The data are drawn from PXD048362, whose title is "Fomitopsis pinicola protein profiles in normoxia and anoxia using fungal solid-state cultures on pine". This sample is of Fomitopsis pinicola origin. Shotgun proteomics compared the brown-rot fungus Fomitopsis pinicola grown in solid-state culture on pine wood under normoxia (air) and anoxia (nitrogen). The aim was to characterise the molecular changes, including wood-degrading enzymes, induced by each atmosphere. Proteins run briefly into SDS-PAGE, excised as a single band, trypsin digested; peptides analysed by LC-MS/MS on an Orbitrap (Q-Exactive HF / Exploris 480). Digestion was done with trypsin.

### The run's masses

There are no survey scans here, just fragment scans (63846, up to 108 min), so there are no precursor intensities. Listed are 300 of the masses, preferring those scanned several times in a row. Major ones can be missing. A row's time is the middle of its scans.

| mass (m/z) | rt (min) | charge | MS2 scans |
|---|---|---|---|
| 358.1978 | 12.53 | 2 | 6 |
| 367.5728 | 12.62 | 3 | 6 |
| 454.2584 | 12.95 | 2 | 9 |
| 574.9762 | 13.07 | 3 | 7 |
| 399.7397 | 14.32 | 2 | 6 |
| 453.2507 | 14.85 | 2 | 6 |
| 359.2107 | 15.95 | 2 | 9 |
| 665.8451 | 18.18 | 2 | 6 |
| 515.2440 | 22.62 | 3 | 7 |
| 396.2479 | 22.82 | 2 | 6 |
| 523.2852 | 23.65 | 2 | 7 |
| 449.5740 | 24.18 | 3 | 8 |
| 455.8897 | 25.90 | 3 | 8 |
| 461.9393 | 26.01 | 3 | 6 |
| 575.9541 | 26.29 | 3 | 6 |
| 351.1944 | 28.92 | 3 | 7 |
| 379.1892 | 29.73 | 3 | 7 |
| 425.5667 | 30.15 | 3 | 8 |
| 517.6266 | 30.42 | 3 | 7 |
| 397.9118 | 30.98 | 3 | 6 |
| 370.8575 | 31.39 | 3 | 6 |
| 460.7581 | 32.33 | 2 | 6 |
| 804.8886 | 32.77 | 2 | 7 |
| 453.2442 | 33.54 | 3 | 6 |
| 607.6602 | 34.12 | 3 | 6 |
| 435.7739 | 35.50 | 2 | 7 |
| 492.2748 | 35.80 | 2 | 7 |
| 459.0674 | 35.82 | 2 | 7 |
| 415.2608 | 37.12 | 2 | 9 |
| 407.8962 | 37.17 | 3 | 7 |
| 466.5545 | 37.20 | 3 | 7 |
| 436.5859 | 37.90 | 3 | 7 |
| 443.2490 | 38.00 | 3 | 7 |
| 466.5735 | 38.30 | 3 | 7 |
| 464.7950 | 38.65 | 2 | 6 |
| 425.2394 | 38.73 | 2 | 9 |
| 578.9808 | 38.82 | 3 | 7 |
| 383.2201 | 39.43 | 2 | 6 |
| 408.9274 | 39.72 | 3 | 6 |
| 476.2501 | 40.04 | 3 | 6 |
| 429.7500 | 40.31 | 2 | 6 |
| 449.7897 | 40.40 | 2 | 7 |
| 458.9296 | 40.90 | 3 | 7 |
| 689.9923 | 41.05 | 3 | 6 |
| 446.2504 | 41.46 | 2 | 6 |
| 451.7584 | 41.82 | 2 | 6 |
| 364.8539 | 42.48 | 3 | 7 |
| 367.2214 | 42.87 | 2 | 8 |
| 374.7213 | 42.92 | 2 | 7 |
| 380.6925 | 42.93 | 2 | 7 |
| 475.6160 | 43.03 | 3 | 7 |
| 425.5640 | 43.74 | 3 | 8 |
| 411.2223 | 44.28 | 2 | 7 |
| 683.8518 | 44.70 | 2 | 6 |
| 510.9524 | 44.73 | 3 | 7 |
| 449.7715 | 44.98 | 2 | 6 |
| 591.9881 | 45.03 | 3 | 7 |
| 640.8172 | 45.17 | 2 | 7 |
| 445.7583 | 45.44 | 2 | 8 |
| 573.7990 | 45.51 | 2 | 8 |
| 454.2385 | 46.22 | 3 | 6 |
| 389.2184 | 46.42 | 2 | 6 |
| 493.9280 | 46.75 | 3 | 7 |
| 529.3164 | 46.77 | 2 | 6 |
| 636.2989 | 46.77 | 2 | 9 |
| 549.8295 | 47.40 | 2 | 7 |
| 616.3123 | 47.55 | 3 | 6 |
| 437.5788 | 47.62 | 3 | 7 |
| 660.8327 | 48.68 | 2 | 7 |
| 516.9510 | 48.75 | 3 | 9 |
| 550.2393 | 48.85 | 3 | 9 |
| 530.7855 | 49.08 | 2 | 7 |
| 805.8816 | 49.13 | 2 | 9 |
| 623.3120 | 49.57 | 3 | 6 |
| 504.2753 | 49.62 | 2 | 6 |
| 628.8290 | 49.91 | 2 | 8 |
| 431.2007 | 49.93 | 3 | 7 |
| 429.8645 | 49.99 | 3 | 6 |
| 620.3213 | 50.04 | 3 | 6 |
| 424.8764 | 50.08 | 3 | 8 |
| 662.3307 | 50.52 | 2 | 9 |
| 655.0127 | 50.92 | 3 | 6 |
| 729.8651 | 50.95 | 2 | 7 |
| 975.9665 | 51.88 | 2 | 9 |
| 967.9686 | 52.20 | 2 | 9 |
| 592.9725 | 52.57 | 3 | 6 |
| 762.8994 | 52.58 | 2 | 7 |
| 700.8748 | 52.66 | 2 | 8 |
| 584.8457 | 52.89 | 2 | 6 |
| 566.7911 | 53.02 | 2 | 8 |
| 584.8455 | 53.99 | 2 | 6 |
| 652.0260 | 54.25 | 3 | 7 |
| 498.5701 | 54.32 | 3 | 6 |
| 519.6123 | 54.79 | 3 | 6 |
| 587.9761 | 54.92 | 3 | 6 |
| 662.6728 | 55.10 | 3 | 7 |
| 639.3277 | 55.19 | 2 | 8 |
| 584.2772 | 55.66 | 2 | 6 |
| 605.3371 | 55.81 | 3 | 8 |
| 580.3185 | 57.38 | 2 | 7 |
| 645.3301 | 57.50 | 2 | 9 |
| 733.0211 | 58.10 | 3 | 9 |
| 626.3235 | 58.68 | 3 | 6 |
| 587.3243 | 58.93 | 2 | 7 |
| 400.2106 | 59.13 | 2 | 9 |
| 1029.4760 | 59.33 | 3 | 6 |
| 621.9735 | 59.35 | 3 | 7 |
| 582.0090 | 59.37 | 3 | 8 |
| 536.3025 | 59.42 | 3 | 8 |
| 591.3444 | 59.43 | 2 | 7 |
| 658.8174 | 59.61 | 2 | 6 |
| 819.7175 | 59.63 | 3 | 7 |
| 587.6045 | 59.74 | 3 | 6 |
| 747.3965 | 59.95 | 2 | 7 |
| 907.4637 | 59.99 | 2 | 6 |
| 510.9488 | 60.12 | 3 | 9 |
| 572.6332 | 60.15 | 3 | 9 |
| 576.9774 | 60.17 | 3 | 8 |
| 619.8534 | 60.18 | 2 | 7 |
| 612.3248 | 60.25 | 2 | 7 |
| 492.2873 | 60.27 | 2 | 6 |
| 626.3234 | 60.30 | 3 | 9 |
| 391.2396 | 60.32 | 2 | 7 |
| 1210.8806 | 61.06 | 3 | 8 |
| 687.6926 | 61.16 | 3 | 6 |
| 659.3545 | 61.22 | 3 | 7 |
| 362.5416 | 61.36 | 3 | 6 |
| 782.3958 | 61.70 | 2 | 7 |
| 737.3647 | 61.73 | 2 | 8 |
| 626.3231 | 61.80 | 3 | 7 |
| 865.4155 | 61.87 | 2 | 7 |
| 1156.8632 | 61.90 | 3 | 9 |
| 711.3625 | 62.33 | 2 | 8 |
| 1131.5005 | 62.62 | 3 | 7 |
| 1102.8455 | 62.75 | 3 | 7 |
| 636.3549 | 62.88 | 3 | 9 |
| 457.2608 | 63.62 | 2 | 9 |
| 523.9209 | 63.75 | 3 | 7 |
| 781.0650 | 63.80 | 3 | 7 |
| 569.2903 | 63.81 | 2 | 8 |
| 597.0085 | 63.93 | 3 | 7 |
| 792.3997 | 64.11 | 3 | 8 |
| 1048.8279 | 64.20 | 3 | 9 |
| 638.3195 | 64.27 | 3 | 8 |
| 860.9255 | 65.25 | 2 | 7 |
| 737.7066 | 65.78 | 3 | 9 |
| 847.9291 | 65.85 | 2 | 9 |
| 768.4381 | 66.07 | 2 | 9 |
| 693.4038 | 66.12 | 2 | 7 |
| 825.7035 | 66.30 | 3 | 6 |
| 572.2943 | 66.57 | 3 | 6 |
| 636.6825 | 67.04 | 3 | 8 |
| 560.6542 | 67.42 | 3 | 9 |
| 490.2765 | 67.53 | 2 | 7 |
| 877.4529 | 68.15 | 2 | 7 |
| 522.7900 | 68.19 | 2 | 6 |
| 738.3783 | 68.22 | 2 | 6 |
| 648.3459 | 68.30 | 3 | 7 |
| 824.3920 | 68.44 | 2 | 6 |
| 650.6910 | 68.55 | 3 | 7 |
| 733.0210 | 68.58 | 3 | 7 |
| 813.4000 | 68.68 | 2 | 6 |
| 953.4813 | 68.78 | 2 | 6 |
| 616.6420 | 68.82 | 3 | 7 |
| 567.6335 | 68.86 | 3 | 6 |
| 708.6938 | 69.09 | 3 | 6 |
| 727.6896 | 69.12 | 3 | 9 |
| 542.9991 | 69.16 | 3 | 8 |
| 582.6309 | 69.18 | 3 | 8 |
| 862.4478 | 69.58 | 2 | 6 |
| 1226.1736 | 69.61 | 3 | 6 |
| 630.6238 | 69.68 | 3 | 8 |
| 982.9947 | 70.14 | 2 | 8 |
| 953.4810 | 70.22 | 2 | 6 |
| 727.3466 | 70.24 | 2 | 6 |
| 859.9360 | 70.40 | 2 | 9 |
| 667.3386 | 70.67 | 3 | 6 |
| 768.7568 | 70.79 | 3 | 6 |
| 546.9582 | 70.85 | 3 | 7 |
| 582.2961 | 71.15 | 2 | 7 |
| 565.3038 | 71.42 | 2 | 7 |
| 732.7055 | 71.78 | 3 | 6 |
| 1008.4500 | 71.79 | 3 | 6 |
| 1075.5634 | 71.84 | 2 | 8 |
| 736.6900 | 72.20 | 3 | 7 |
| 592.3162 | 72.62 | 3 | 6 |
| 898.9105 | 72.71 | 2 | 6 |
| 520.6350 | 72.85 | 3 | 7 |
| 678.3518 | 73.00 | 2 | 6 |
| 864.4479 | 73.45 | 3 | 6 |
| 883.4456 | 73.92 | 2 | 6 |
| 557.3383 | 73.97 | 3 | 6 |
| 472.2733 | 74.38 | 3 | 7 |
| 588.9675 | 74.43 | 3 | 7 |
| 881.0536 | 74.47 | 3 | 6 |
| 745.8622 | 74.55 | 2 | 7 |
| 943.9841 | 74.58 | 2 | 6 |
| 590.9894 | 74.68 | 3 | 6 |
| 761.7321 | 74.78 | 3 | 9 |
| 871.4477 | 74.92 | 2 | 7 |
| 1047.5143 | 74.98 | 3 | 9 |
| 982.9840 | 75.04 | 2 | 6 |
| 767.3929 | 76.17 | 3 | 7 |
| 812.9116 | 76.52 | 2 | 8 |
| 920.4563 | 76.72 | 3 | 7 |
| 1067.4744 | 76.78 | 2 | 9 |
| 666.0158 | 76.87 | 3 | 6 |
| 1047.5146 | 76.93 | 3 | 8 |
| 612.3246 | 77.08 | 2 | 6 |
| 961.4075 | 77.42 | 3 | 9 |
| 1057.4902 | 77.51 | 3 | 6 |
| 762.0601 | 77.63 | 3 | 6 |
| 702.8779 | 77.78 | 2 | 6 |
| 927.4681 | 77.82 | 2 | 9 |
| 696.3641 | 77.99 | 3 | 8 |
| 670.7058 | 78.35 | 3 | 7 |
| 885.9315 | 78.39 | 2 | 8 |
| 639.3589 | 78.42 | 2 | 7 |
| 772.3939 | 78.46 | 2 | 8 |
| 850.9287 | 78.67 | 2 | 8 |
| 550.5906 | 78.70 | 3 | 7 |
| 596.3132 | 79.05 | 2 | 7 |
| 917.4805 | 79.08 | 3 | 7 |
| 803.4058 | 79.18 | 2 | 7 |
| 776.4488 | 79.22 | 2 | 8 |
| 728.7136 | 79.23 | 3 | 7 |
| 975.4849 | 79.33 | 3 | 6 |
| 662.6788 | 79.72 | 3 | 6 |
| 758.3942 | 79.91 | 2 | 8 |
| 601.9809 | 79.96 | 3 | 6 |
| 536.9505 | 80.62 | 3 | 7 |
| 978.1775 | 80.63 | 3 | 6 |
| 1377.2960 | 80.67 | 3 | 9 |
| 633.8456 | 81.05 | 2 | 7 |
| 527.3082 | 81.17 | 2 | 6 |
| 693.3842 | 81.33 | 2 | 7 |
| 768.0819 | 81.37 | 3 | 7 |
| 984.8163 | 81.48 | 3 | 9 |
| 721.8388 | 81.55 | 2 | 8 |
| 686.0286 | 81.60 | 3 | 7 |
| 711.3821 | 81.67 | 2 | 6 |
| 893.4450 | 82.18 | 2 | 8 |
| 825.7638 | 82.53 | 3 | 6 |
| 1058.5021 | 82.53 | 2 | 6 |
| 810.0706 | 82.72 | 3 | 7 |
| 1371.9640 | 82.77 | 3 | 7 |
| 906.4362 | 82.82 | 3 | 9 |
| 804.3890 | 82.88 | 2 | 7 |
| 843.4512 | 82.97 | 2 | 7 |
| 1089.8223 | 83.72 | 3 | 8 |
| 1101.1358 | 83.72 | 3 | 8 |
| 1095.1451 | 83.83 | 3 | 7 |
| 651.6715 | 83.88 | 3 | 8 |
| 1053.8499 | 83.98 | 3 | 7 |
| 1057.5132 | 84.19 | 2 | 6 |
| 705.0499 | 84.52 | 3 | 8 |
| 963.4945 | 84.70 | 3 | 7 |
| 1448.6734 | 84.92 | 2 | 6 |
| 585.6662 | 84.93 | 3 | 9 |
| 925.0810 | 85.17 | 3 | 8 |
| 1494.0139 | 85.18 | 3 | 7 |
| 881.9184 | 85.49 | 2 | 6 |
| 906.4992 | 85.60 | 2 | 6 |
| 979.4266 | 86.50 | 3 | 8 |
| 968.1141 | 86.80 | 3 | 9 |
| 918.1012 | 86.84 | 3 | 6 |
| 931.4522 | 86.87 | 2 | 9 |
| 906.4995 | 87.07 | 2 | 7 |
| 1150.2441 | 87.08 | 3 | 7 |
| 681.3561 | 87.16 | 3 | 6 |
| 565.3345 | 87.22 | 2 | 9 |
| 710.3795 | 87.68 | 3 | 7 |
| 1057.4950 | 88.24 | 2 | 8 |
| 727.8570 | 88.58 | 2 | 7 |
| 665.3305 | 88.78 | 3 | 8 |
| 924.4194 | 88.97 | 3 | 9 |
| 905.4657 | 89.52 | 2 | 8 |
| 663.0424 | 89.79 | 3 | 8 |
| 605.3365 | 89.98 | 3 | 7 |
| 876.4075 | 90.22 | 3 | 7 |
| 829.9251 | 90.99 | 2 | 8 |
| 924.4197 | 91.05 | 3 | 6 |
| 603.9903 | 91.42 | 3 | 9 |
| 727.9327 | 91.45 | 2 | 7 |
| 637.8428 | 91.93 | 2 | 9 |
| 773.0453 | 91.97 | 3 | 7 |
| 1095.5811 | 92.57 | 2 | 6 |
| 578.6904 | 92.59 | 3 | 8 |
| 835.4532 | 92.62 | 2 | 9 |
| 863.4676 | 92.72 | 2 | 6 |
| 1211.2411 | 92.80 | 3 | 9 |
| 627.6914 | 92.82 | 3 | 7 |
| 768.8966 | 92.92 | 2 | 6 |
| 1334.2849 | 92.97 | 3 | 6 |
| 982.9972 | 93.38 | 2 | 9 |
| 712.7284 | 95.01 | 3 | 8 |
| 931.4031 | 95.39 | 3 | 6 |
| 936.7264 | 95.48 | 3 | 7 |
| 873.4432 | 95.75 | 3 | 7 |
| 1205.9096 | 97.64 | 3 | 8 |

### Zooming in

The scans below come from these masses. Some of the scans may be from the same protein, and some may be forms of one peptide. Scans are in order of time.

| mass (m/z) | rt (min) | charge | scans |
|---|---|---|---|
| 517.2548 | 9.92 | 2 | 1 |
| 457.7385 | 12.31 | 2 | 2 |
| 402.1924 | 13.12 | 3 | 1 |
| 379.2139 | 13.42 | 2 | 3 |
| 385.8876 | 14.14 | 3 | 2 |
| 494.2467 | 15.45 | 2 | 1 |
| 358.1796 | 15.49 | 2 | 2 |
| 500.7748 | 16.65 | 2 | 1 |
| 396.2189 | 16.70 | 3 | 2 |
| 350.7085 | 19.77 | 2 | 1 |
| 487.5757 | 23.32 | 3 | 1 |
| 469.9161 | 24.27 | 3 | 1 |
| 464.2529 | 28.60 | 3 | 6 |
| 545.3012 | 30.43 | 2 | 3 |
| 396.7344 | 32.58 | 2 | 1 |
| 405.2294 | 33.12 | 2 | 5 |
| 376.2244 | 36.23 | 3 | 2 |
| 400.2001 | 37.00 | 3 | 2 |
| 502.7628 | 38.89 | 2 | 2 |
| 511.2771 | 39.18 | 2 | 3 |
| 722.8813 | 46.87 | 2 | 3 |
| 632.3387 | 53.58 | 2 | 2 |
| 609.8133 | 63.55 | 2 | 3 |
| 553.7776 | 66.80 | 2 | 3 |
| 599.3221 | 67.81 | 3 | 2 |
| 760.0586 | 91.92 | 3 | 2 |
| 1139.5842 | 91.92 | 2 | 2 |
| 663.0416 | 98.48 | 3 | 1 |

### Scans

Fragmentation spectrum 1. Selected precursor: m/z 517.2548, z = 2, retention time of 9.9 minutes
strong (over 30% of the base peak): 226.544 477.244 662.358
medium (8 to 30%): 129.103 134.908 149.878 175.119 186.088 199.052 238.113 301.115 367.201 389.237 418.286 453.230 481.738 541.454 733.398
Candidates, best first:
1. AGGDAGKSQSR | 99%
From: Histone H2A (FOMPIDRAFT_1030002, S8E9L3, Fomitopsis schrenkii)
Matched peaks: y1 at 175.119; b3 at 186.088; b4 at 301.115; y7++ at 367.201; y9++ at 453.230; y4 at 477.244; y10++ at 481.738; y6 at 662.358; y7 at 733.398

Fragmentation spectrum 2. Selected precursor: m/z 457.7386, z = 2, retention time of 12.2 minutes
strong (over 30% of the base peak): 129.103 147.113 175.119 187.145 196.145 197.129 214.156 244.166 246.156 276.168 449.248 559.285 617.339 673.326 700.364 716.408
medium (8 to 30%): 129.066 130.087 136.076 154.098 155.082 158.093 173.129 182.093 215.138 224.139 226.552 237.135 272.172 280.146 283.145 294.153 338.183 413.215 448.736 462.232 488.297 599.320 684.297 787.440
Candidates, best first:
1. QINPGETR | 99%
From: Probable beta-glucosidase G (FOMPIDRAFT_98148, S8DUK8, Fomitopsis schrenkii)
Matched peaks: y1-NH3 at 158.093; y1 at 175.119; a2 at 214.156; b2-H2O at 224.139; y2 at 276.168; y5++ at 280.146; b3-H2O at 338.183; p-H2O++ at 448.736; y4 at 462.232; y5 at 559.285; y6 at 673.326

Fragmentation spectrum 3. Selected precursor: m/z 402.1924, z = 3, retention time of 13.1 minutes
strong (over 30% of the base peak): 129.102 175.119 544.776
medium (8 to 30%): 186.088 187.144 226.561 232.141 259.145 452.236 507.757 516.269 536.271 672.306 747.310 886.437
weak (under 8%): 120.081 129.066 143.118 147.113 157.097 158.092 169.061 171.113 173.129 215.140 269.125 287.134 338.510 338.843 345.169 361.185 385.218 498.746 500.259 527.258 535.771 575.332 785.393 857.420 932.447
Candidates, best first:
1. GVTSISC[Carbamidomethyl]DTHK | 90%
From: sphinganine-1-phosphate aldolase (FOMPIDRAFT_1113557, S8EHW3, Fomitopsis schrenkii)
Matched peaks: a2 at 129.102; y1 at 147.113; b2 at 157.097; y3 at 385.218; y6 at 747.310

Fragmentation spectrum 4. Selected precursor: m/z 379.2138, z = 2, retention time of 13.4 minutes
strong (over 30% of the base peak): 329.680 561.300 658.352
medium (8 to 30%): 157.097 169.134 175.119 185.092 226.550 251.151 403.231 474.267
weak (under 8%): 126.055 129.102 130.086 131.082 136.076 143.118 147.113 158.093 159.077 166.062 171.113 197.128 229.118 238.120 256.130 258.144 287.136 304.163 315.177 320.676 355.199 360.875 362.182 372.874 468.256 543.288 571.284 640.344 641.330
Candidates, best first:
1. VPSAVER | 99%
From: glutathione transferase (FOMPIDRAFT_145952, S8EYW8, Fomitopsis schrenkii)
Matched peaks: internal SA-CO at 131.082; internal AV-CO at 143.118; internal PS-CO at 157.097; y1-NH3 at 158.093; internal SA at 159.077; a2 at 169.134; internal AV at 171.113; y1 at 175.119; internal PS at 185.092; b2 at 197.128; internal VE at 229.118; internal PSA-H2O at 238.120; internal PSA at 256.130; internal SAV at 258.144; y2-NH3 at 287.136; y2 at 304.163; y6-H2O++ at 320.676; y6++ at 329.680; b4 at 355.199; y3 at 403.231; y4 at 474.267; y5-H2O at 543.288; y5 at 561.300; y6-H2O at 640.344; y6-NH3 at 641.330; y6 at 658.352

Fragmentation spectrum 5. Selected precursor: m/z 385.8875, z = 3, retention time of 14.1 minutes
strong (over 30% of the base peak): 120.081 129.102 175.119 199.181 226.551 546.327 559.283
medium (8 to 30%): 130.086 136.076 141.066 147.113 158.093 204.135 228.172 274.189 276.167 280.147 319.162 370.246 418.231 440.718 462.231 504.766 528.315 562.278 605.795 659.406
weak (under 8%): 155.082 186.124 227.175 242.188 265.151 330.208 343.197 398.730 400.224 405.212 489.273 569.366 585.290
Against scan 2, this peptide measures about 241.18 Da heavier. Shared peaks include scan 2's y1, y2, y4, y5 and y5++.
Candidates, best first:
1. LKQINPGETR | 99%
From: Probable beta-glucosidase G (FOMPIDRAFT_98148, S8DUK8, Fomitopsis schrenkii)
Matched peaks: y1-NH3 at 158.093; y1 at 175.119; b2 at 242.188; y2 at 276.167; y5++ at 280.147; b3 at 370.246; y3 at 405.212; y4 at 462.231; y5 at 559.283

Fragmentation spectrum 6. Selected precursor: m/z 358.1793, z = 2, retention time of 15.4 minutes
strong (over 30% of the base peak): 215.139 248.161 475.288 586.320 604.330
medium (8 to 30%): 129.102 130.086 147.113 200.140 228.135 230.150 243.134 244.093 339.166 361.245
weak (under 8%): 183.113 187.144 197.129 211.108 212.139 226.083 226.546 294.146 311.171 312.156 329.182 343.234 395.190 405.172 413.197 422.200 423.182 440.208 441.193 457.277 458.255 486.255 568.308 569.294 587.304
Candidates, best first:
1. GGPNGWK | 60%
2. another sequence or form | 40%
From: glutathione transferase (FOMPIDRAFT_145952, S8EYW8, Fomitopsis schrenkii), if the peptide is right
Matched peaks: y1-H2O at 129.102; y1-NH3 at 130.086; y1 at 147.113

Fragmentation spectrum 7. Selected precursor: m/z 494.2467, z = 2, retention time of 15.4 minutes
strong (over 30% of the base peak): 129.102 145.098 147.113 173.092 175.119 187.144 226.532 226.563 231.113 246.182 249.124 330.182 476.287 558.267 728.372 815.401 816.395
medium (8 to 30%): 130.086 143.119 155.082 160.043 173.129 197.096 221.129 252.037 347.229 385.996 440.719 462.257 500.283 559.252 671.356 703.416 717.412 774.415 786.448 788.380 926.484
Candidates, best first: no confident match

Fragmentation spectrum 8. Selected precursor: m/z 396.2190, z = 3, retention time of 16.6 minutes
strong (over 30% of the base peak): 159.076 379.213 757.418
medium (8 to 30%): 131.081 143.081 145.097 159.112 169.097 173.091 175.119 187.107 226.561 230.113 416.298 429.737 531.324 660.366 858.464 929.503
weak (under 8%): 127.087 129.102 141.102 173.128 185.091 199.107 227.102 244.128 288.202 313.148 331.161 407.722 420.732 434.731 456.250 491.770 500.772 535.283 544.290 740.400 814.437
Candidates, best first:
1. VSAATPEDKIR | 99%
From: glutathione transferase (FOMPIDRAFT_145952, S8EYW8, Fomitopsis schrenkii)
Matched peaks: internal SA-CO at 131.081; internal AA at 143.081; internal AT-CO at 145.097; internal SA at 159.076; a2 at 159.112; b2-H2O at 169.097; internal AT at 173.091; y1 at 175.119; b2 at 187.107; internal TP at 199.107; internal PE at 227.102; internal SAA at 230.113; internal DK at 244.128; y2 at 288.202; internal SAAT at 331.161; y6++ at 379.213; y3 at 416.298; y7-H2O++ at 420.732; y7++ at 429.737; y8-H2O++ at 456.250; y9-H2O++ at 491.770; y9++ at 500.772; y4 at 531.324; y10-H2O++ at 535.283; y10++ at 544.290; y5 at 660.366; y6 at 757.418; y7 at 858.464; y8 at 929.503

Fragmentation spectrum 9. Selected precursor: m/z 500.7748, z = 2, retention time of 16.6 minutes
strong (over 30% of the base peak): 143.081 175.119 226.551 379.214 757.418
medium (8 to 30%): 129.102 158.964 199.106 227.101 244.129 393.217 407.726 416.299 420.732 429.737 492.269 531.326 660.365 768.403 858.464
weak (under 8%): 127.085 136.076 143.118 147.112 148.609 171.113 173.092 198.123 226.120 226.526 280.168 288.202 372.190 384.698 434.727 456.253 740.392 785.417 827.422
Against scan 8, this peptide measures about 186.10 Da lighter. Shared peaks include that scan's y2, y3, y4, y5, y6, y6++, y7 and y7++.
Candidates, best first:
1. AATPEDKIR | 99%
From: glutathione transferase (FOMPIDRAFT_145952, S8EYW8, Fomitopsis schrenkii)
Matched peaks: b2 at 143.081; internal TP-CO at 171.113; internal AT at 173.092; y1 at 175.119; internal TP at 199.106; b3-H2O at 226.120; internal PE at 227.101; b3 at 244.129; y2 at 288.202; y6++ at 379.214; y3 at 416.299; y7-H2O++ at 420.732; y7++ at 429.737; y8-H2O++ at 456.253; y4 at 531.326; y5 at 660.365; y6-NH3 at 740.392; y6 at 757.418; y7 at 858.464

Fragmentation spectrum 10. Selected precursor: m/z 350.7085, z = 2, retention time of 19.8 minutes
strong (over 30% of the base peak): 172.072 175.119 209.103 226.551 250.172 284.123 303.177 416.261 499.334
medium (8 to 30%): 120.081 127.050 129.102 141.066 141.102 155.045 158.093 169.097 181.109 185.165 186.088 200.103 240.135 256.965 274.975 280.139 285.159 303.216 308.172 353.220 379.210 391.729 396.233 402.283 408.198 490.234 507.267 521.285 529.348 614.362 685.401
Candidates, best first:
1. GNLIGAR | 90%
From: Cytochrome P450 (FOMPIDRAFT_129534, S8DX39, Fomitopsis schrenkii)
Matched peaks: b2-NH3 at 155.045; y1-NH3 at 158.093; b2 at 172.072; y1 at 175.119; b3 at 285.159; y3 at 303.177; y4 at 416.261; y5 at 529.348

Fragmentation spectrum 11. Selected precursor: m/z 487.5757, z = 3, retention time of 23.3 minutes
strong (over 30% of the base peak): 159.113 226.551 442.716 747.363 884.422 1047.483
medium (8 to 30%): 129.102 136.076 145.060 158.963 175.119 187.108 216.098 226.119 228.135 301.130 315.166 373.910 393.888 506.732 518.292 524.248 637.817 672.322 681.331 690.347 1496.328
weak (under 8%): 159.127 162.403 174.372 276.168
Candidates, best first:
1. VSGAVYHGGDELTR | 99%
From: sphinganine-1-phosphate aldolase (FOMPIDRAFT_1113557, S8EHW3, Fomitopsis schrenkii)
Matched peaks: imm. Y at 136.076; internal SG at 145.060; a2 at 159.113; y1 at 175.119; b2 at 187.108; internal SGA at 216.098; b3-H2O at 226.119; internal GAV at 228.135; y2 at 276.168; internal YH at 301.130; b4 at 315.166; y8++ at 442.716; y4 at 518.292; y9++ at 524.248; y12++ at 637.817; y6-H2O at 672.322; y13++ at 681.331; y6 at 690.347; y7 at 747.363; y8 at 884.422; y9 at 1047.483

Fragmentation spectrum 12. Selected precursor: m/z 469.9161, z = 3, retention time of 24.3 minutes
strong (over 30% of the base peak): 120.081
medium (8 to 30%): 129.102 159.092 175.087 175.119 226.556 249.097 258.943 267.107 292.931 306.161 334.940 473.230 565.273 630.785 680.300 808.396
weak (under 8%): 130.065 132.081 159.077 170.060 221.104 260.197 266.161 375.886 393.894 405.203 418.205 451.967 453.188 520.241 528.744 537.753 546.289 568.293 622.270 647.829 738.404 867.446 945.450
Candidates, best first:
1. IGEQLEAVHQQR | 90%
From: Uncharacterized protein (FOMPIDRAFT_1028464, S8EEY8, Fomitopsis schrenkii)
Matched peaks: y1 at 175.119; y9-NH3++ at 546.289; y4 at 568.293; y11++ at 647.829; y6 at 738.404; y7 at 867.446
Likely interfering peptide: FWEHKDFQDR/3 at m/z 469.89, with y3 at 418.205; y4 at 565.273; y5 at 680.300; y6 at 808.396; y7 at 945.450

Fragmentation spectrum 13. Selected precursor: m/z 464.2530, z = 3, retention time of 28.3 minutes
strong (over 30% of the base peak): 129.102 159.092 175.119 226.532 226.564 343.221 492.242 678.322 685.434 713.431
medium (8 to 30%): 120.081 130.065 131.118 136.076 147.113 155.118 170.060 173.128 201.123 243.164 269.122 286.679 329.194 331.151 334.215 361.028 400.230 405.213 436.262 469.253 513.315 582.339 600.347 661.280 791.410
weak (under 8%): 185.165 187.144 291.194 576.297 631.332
Candidates, best first:
1. RKDLSLWSTER | 99%
From: Probable beta-glucosidase G (FOMPIDRAFT_98148, S8DUK8, Fomitopsis schrenkii)
Matched peaks: imm. W at 159.092; internal LS-CO at 173.128; y1 at 175.119; internal LS at 201.123; y5-NH3++ at 331.151; b3 at 400.230; y3 at 405.213; y4 at 492.242; b4 at 513.315; b5-H2O at 582.339; b5 at 600.347; y5 at 678.322; a6 at 685.434; b6 at 713.431; y6 at 791.410

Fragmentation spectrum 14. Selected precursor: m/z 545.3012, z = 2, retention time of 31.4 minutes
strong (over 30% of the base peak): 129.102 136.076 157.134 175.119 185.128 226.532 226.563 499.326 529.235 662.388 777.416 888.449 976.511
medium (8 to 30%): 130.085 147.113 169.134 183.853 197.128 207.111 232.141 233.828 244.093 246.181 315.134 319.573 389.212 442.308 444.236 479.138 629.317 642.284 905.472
Candidates, best first:
1. LAQDYGPVVK | 85%
2. IAQDYGPVVK | 10%
Mass alone cannot separate the I and L versions.
From: Cytochrome P450 (DAEQUDRAFT_706619, A0A165SD86, Daedalea quercina)
Matched peaks, taking the likeliest candidate: y1-H2O at 129.102; y1-NH3 at 130.085; imm. Y at 136.076; y1 at 147.113; a2 at 157.134; internal PV-CO at 169.134; b2 at 185.128; internal PV at 197.128; internal QD at 244.093; y2 at 246.181; y7++ at 389.212; y4 at 442.308; y8-H2O++ at 444.236; y5 at 499.326; y6 at 662.388; y7 at 777.416; y8-NH3 at 888.449; y8 at 905.472; y9 at 976.511

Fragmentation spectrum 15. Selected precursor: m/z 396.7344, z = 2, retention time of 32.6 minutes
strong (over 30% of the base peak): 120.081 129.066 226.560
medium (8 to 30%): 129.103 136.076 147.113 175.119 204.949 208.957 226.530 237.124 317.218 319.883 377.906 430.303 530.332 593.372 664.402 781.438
Candidates, best first:
1. GAAYLGIK | 95%
From: sphinganine-1-phosphate aldolase (FOMPIDRAFT_1113557, S8EHW3, Fomitopsis schrenkii)
Matched peaks: b2 at 129.066; y1-H2O at 129.103; imm. Y at 136.076; y1 at 147.113; y3 at 317.218; y4 at 430.303; y5 at 593.372; y6 at 664.402

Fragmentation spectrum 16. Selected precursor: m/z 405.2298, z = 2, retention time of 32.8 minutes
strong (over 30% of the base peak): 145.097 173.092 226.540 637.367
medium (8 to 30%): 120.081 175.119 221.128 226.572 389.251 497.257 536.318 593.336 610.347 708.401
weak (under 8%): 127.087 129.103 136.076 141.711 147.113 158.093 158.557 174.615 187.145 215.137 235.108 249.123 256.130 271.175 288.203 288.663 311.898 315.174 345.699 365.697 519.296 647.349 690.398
Candidates, best first:
1. TATFTLR | 85%
2. TATFTIR | 15%
Mass alone cannot separate the I and L versions.
From: Probable beta-glucosidase G (FOMPIDRAFT_98148, S8DUK8, Fomitopsis schrenkii)
Matched peaks, taking the likeliest candidate: imm. F at 120.081; a2 at 145.097; y1-NH3 at 158.093; b2 at 173.092; y1 at 175.119; internal TL-CO at 187.145; internal TL at 215.137; internal TF-CO at 221.128; internal TF at 249.123; b3-H2O at 256.130; y2-NH3 at 271.175; y2 at 288.203; y6-H2O++ at 345.699; y3 at 389.251; y4-NH3 at 519.296; y4 at 536.318; y5 at 637.367; y6-H2O at 690.398; y6 at 708.401

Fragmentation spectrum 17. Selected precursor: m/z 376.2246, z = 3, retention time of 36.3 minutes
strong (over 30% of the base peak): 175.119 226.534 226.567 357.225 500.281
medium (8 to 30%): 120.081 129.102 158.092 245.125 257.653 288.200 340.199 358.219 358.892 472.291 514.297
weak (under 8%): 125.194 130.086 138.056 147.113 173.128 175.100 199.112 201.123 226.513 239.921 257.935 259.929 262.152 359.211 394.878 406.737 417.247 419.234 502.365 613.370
Candidates, best first:
1. IRTEIPELR | 99%
From: sphinganine-1-phosphate aldolase (FOMPIDRAFT_1113557, S8EHW3, Fomitopsis schrenkii)
Matched peaks: y1-NH3 at 158.092; y1 at 175.119; y4++ at 257.653; y2 at 288.200; y3 at 417.247; a4 at 472.291; b4 at 500.281; y4 at 514.297; b5 at 613.370

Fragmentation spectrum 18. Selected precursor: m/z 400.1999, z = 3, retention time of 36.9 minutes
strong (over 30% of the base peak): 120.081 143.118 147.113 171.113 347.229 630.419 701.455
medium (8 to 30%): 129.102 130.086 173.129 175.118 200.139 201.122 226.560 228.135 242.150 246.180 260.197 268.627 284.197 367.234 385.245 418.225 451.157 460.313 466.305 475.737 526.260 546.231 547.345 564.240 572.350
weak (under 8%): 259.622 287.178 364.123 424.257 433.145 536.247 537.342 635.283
Candidates, best first:
1. FTDFDEIRR | 90%
From: Dynamin protein dnm1 (DAEQUDRAFT_670973, A0A165PVC1, Daedalea quercina)
Matched peaks: imm. F at 120.081; y1 at 175.118; y4++ at 287.178; y6++ at 418.225; y7++ at 475.737; y8++ at 526.260

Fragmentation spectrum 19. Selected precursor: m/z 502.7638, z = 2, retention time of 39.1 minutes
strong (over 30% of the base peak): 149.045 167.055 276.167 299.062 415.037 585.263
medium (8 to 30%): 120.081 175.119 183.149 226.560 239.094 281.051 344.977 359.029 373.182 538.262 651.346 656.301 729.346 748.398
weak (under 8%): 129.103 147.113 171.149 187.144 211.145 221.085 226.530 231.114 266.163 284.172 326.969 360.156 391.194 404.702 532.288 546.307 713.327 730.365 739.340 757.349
Candidates, best first:
1. [Gln->pyro-Glu]-QFTLFTHK | 90%
From: glutathione transferase (FOMPIDRAFT_145952, S8EYW8, Fomitopsis schrenkii)
Matched peaks: imm. F at 120.081; y1-H2O at 129.103; y1 at 147.113; a2 at 231.114; y2-H2O at 266.163; y2 at 284.172; b3 at 360.156; y4 at 532.288
Likely interfering peptide: RSEPDATPLFDTR/3 at m/z 502.25, with y1 at 175.119; y2 at 276.167; b3 at 373.182; y3 at 391.194; y4 at 538.262; b5 at 585.263; y5 at 651.346; b6 at 656.301; y6 at 748.398; b7 at 757.349

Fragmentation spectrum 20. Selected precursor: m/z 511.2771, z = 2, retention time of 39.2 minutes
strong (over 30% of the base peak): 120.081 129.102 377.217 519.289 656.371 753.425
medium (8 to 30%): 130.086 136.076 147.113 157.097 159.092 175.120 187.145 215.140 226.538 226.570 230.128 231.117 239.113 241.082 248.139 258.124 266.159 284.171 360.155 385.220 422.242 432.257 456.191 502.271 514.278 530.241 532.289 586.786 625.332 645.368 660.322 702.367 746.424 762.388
Compared with scan 19, this peptide measures about 17.03 Da heavier. Recurring here: scan 19's y1, y2 and y4.
Candidates, best first:
1. QFTLFTHK | 99%
From: glutathione transferase (FOMPIDRAFT_145952, S8EYW8, Fomitopsis schrenkii)
Matched peaks: imm. F at 120.081; y1-H2O at 129.102; y1-NH3 at 130.086; y1 at 147.113; a2 at 248.139; b2-H2O at 258.124; y2-H2O at 266.159; y2 at 284.171; b3-NH3 at 360.155; y3 at 385.220; p-H2O++ at 502.271; y4-H2O at 514.278; y4 at 532.289; y5 at 645.368; y6 at 746.424

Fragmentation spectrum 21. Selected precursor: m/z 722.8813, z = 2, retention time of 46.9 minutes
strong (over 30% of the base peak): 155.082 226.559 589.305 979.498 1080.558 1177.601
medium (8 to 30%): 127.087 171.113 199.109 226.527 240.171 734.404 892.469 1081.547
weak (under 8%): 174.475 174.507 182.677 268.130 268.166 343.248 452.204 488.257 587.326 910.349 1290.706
Candidates, best first:
1. GPIPTSGTFVNQAR | 99%
From: Putative multifunctional beta-oxidation protein (DAEQUDRAFT_722281, A0A165TAK3, Daedalea quercina)
Matched peaks: a2 at 127.087; b2 at 155.082; internal PT-CO at 171.113; internal PT at 199.109; a3 at 240.171; b3 at 268.166; y4 at 488.257; y5 at 587.326; y11++ at 589.305; y6 at 734.404; y8 at 892.469; y9 at 979.498; y10 at 1080.558; y11 at 1177.601

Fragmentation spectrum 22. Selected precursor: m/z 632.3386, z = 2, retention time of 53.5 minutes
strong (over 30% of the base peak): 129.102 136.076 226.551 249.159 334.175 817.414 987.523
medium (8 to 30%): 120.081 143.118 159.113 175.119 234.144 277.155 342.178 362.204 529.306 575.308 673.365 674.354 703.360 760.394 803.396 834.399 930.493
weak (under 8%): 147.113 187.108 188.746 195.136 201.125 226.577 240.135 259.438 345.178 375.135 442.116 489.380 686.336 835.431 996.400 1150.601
Candidates, best first:
1. LYGLGSGSPIGSR | 99%
From: sphinganine-1-phosphate aldolase (FOMPIDRAFT_1113557, S8EHW3, Fomitopsis schrenkii)
Matched peaks: imm. Y at 136.076; y1 at 175.119; a2 at 249.159; b2 at 277.155; b3 at 334.175; y5 at 529.306; y7 at 673.365; y8 at 760.394; y9 at 817.414; y10 at 930.493; y11 at 987.523; y12 at 1150.601

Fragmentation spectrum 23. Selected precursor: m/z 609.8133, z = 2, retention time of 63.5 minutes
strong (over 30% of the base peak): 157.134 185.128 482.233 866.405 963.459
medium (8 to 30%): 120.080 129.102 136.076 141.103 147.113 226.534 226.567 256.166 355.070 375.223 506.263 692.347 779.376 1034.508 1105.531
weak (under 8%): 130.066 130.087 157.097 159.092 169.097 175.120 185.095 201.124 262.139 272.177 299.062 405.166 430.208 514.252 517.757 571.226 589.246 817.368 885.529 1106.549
Candidates, best first:
1. LAAPSAWM[Oxidation]LDK | 90%
2. LAAPSAW[Oxidation]MLDK | 5%
Too few site-determining ions to place the modification firmly.
From: 40S ribosomal protein S4 (DAEQUDRAFT_751742, A0A165NTI6, Daedalea quercina)
Matched peaks, taking the likeliest candidate: y1-H2O at 129.102; y1-NH3 at 130.087; internal AP-CO at 141.103; y1 at 147.113; a2 at 157.134; imm. W at 159.092; internal AP at 169.097; b2 at 185.128; b3 at 256.166; y2 at 262.139; y3 at 375.223; y8++ at 482.233; y9++ at 517.757; internal PSAWM[Oxidation] at 589.246; y6 at 779.376; y7 at 866.405; y8 at 963.459; y9 at 1034.508; y10 at 1105.531

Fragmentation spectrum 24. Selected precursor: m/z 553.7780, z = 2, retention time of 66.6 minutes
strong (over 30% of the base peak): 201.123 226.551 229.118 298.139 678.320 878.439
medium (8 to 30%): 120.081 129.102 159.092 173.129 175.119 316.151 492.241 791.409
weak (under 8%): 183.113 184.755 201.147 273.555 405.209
Against scan 13, this peptide measures about 284.20 Da lighter. Recurring here: that scan's y1, y3, y4, y5 and y6. Moved by the same mass: scan 13's b4 to 229.118 (b2 here), b5 to 316.151 (b3 here).
Candidates, best first:
1. DLSLWSTER | 99%
From: Probable beta-glucosidase G (FOMPIDRAFT_98148, S8DUK8, Fomitopsis schrenkii)
Matched peaks: imm. W at 159.092; y1 at 175.119; a2 at 201.123; b2 at 229.118; b3-H2O at 298.139; b3 at 316.151; y3 at 405.209; y4 at 492.241; y5 at 678.320; y6 at 791.409; y7 at 878.439

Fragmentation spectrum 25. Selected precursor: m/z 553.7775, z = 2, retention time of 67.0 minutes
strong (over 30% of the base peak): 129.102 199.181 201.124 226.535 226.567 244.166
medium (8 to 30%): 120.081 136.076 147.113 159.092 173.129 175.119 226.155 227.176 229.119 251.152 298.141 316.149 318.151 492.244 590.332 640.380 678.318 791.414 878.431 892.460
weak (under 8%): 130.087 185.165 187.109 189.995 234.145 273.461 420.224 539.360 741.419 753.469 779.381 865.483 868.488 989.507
Same precursor as scan 24 and at about the same time. The peaks in common include that scan's b2, b3, y1, y4, y5, y6 and y7.
Candidates, best first:
1. DLSLWSTER | 99%
From: Probable beta-glucosidase G (FOMPIDRAFT_98148, S8DUK8, Fomitopsis schrenkii)
Matched peaks: imm. W at 159.092; y1 at 175.119; a2 at 201.124; b2 at 229.119; b3-H2O at 298.141; b3 at 316.149; y4 at 492.244; y5 at 678.318; y6 at 791.414; y7 at 878.431
Likely interfering peptide: KGVLGGGALDTVGIWSK/3 at m/z 553.31, with y1 at 147.113; y2 at 234.145; y3 at 420.224; y5 at 590.332; b8 at 640.380; b10 at 868.488

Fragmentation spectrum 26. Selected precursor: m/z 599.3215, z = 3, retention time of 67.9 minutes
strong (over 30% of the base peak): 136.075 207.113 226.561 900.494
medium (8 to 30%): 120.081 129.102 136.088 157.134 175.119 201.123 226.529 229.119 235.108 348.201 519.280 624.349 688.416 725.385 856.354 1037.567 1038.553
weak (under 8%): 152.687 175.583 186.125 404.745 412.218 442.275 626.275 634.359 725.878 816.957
Candidates, best first:
1. YALSNPLHPDVFPAVR | 99%
From: sphinganine-1-phosphate aldolase (FOMPIDRAFT_1113557, S8EHW3, Fomitopsis schrenkii)
Matched peaks: imm. F at 120.081; imm. Y at 136.075; y1 at 175.119; internal LS at 201.123; a2 at 207.113; b2 at 235.108; internal PLH at 348.201; internal LSNP at 412.218; y4 at 442.275; y9++ at 519.280; y11++ at 624.349; y6 at 688.416; y8 at 900.494

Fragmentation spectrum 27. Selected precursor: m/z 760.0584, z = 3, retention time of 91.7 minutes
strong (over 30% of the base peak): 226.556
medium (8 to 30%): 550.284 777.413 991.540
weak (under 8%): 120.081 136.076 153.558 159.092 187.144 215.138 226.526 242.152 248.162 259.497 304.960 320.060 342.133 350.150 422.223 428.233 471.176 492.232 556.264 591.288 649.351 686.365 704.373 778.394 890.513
Candidates, best first:
1. QLWYIPEDEITLQVGASSTK | 99%
From: Probable beta-glucosidase G (FOMPIDRAFT_98148, S8DUK8, Fomitopsis schrenkii)
Matched peaks: imm. Y at 136.076; y3-H2O++ at 159.092; b2 at 242.152; y2 at 248.162; y4 at 422.223; b3 at 428.233; y6 at 550.284; b4 at 591.288; y7 at 649.351; b5-H2O at 686.365; b5 at 704.373; y8 at 777.413; y10 at 991.540

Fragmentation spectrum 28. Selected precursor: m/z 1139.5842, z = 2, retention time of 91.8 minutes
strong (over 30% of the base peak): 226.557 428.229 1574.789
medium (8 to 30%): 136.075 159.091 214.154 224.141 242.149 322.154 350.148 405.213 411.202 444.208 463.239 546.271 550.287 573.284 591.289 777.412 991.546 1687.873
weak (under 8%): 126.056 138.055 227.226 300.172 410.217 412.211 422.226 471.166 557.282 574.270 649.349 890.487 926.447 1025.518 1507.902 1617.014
The same neutral mass as scan 27, at another charge and at about the same time. Recurring here: that scan's b2, b3, b4, y4, y6, y7, y8 and y10.
Candidates, best first:
1. QLWYIPEDEITLQVGASSTK | 99%
From: Probable beta-glucosidase G (FOMPIDRAFT_98148, S8DUK8, Fomitopsis schrenkii)
Matched peaks: imm. Y at 136.075; imm. W at 159.091; a2 at 214.154; b2-H2O at 224.141; b2 at 242.149; internal LW at 300.172; internal WY-CO at 322.154; internal WY at 350.148; b3-H2O at 410.217; b3-NH3 at 411.202; y4 at 422.226; b3 at 428.229; y6 at 550.287; b4-H2O at 573.284; b4-NH3 at 574.270; b4 at 591.289; y7 at 649.349; y8 at 777.412; y9 at 890.487; y10 at 991.546; y15 at 1574.789; y16 at 1687.873

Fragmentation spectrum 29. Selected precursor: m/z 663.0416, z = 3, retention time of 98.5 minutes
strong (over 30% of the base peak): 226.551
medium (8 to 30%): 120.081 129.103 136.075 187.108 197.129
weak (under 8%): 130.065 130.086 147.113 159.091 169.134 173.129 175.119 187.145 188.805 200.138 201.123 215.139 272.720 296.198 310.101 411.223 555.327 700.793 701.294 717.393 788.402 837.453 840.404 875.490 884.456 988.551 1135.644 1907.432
Candidates, best first:
1. LTVPVVDQFIADLKDSVK | 90%
From: sphinganine-1-phosphate aldolase (FOMPIDRAFT_1113557, S8EHW3, Fomitopsis schrenkii)
Matched peaks: imm. F at 120.081; y1-H2O at 129.103; y1-NH3 at 130.086; y1 at 147.113; a2 at 187.145; b2-H2O at 197.129; b2 at 215.139; b3-H2O at 296.198; internal PVVD at 411.223; y15++ at 837.453; y8 at 875.490; y9 at 988.551; y10 at 1135.644

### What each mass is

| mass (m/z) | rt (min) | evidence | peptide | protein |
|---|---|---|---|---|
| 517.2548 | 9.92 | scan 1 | AGGDAGKSQSR | Histone H2A (S8E9L3) |
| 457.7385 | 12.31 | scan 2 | QINPGETR | Probable beta-glucosidase G (S8DUK8) |
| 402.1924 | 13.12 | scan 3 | GVTSISC[Carbamidomethyl]DTHK | sphinganine-1-phosphate aldolase (S8EHW3) |
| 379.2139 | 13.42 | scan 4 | VPSAVER | glutathione transferase (S8EYW8) |
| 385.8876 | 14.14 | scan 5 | LKQINPGETR | Probable beta-glucosidase G (S8DUK8) |
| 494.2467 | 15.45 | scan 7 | unknown | - |
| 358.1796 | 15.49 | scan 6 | GGPNGWK (uncertain) | glutathione transferase (S8EYW8), if the peptide is right |
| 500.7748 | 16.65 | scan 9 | AATPEDKIR | glutathione transferase (S8EYW8) |
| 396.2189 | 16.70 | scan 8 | VSAATPEDKIR | glutathione transferase (S8EYW8) |
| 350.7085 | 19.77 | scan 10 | GNLIGAR | Cytochrome P450 (S8DX39) |
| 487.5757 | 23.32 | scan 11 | VSGAVYHGGDELTR | sphinganine-1-phosphate aldolase (S8EHW3) |
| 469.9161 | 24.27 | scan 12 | IGEQLEAVHQQR | Uncharacterized protein (S8EEY8) |
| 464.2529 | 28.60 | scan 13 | RKDLSLWSTER | Probable beta-glucosidase G (S8DUK8) |
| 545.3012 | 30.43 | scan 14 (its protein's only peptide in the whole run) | LAQDYGPVVK | Cytochrome P450 (A0A165SD86) (rests on one peptide) |
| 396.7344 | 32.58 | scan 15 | GAAYLGIK | sphinganine-1-phosphate aldolase (S8EHW3) |
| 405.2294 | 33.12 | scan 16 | TATFTLR | Probable beta-glucosidase G (S8DUK8) |
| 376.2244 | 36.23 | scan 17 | IRTEIPELR | sphinganine-1-phosphate aldolase (S8EHW3) |
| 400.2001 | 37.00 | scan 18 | FTDFDEIRR | Dynamin protein dnm1 (A0A165PVC1) |
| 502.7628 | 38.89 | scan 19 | [Gln->pyro-Glu]-QFTLFTHK | glutathione transferase (S8EYW8) |
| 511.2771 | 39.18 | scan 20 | QFTLFTHK | glutathione transferase (S8EYW8) |
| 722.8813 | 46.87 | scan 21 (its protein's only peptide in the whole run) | GPIPTSGTFVNQAR | Putative multifunctional beta-oxidation protein (A0A165TAK3) (rests on one peptide) |
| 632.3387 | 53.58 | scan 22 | LYGLGSGSPIGSR | sphinganine-1-phosphate aldolase (S8EHW3) |
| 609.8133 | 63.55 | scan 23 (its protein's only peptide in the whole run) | LAAPSAWM[Oxidation]LDK (site uncertain) | 40S ribosomal protein S4 (A0A165NTI6) (rests on one peptide) |
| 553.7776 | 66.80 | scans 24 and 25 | DLSLWSTER | Probable beta-glucosidase G (S8DUK8) |
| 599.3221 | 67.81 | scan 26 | YALSNPLHPDVFPAVR | sphinganine-1-phosphate aldolase (S8EHW3) |
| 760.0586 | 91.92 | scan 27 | QLWYIPEDEITLQVGASSTK | Probable beta-glucosidase G (S8DUK8) |
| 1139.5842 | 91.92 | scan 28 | QLWYIPEDEITLQVGASSTK | Probable beta-glucosidase G (S8DUK8) |
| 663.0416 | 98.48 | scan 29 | LTVPVVDQFIADLKDSVK | sphinganine-1-phosphate aldolase (S8EHW3) |

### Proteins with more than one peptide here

- Scans 2, 5, 13, 16, 24, 25, 27 and 28: 6 peptides of Probable beta-glucosidase G (FOMPIDRAFT_98148, S8DUK8, Fomitopsis schrenkii). These scans cover residues 732-779 of its 798 residues.
- Scans 3, 11, 15, 17, 22, 26 and 29: 7 peptides of sphinganine-1-phosphate aldolase (FOMPIDRAFT_1113557, S8EHW3, Fomitopsis schrenkii). These scans cover residues 138-151, 160-175, 241-248, 337-347, 428-436, 492-509 and 524-536 of its 552 residues.
- Scans 4, 8, 9, 19 and 20: 4 peptides of glutathione transferase (FOMPIDRAFT_145952, S8EYW8, Fomitopsis schrenkii). These scans cover residues 6-13, 91-101 and 131-137 of its 223 residues. Scan 6 may belong here too.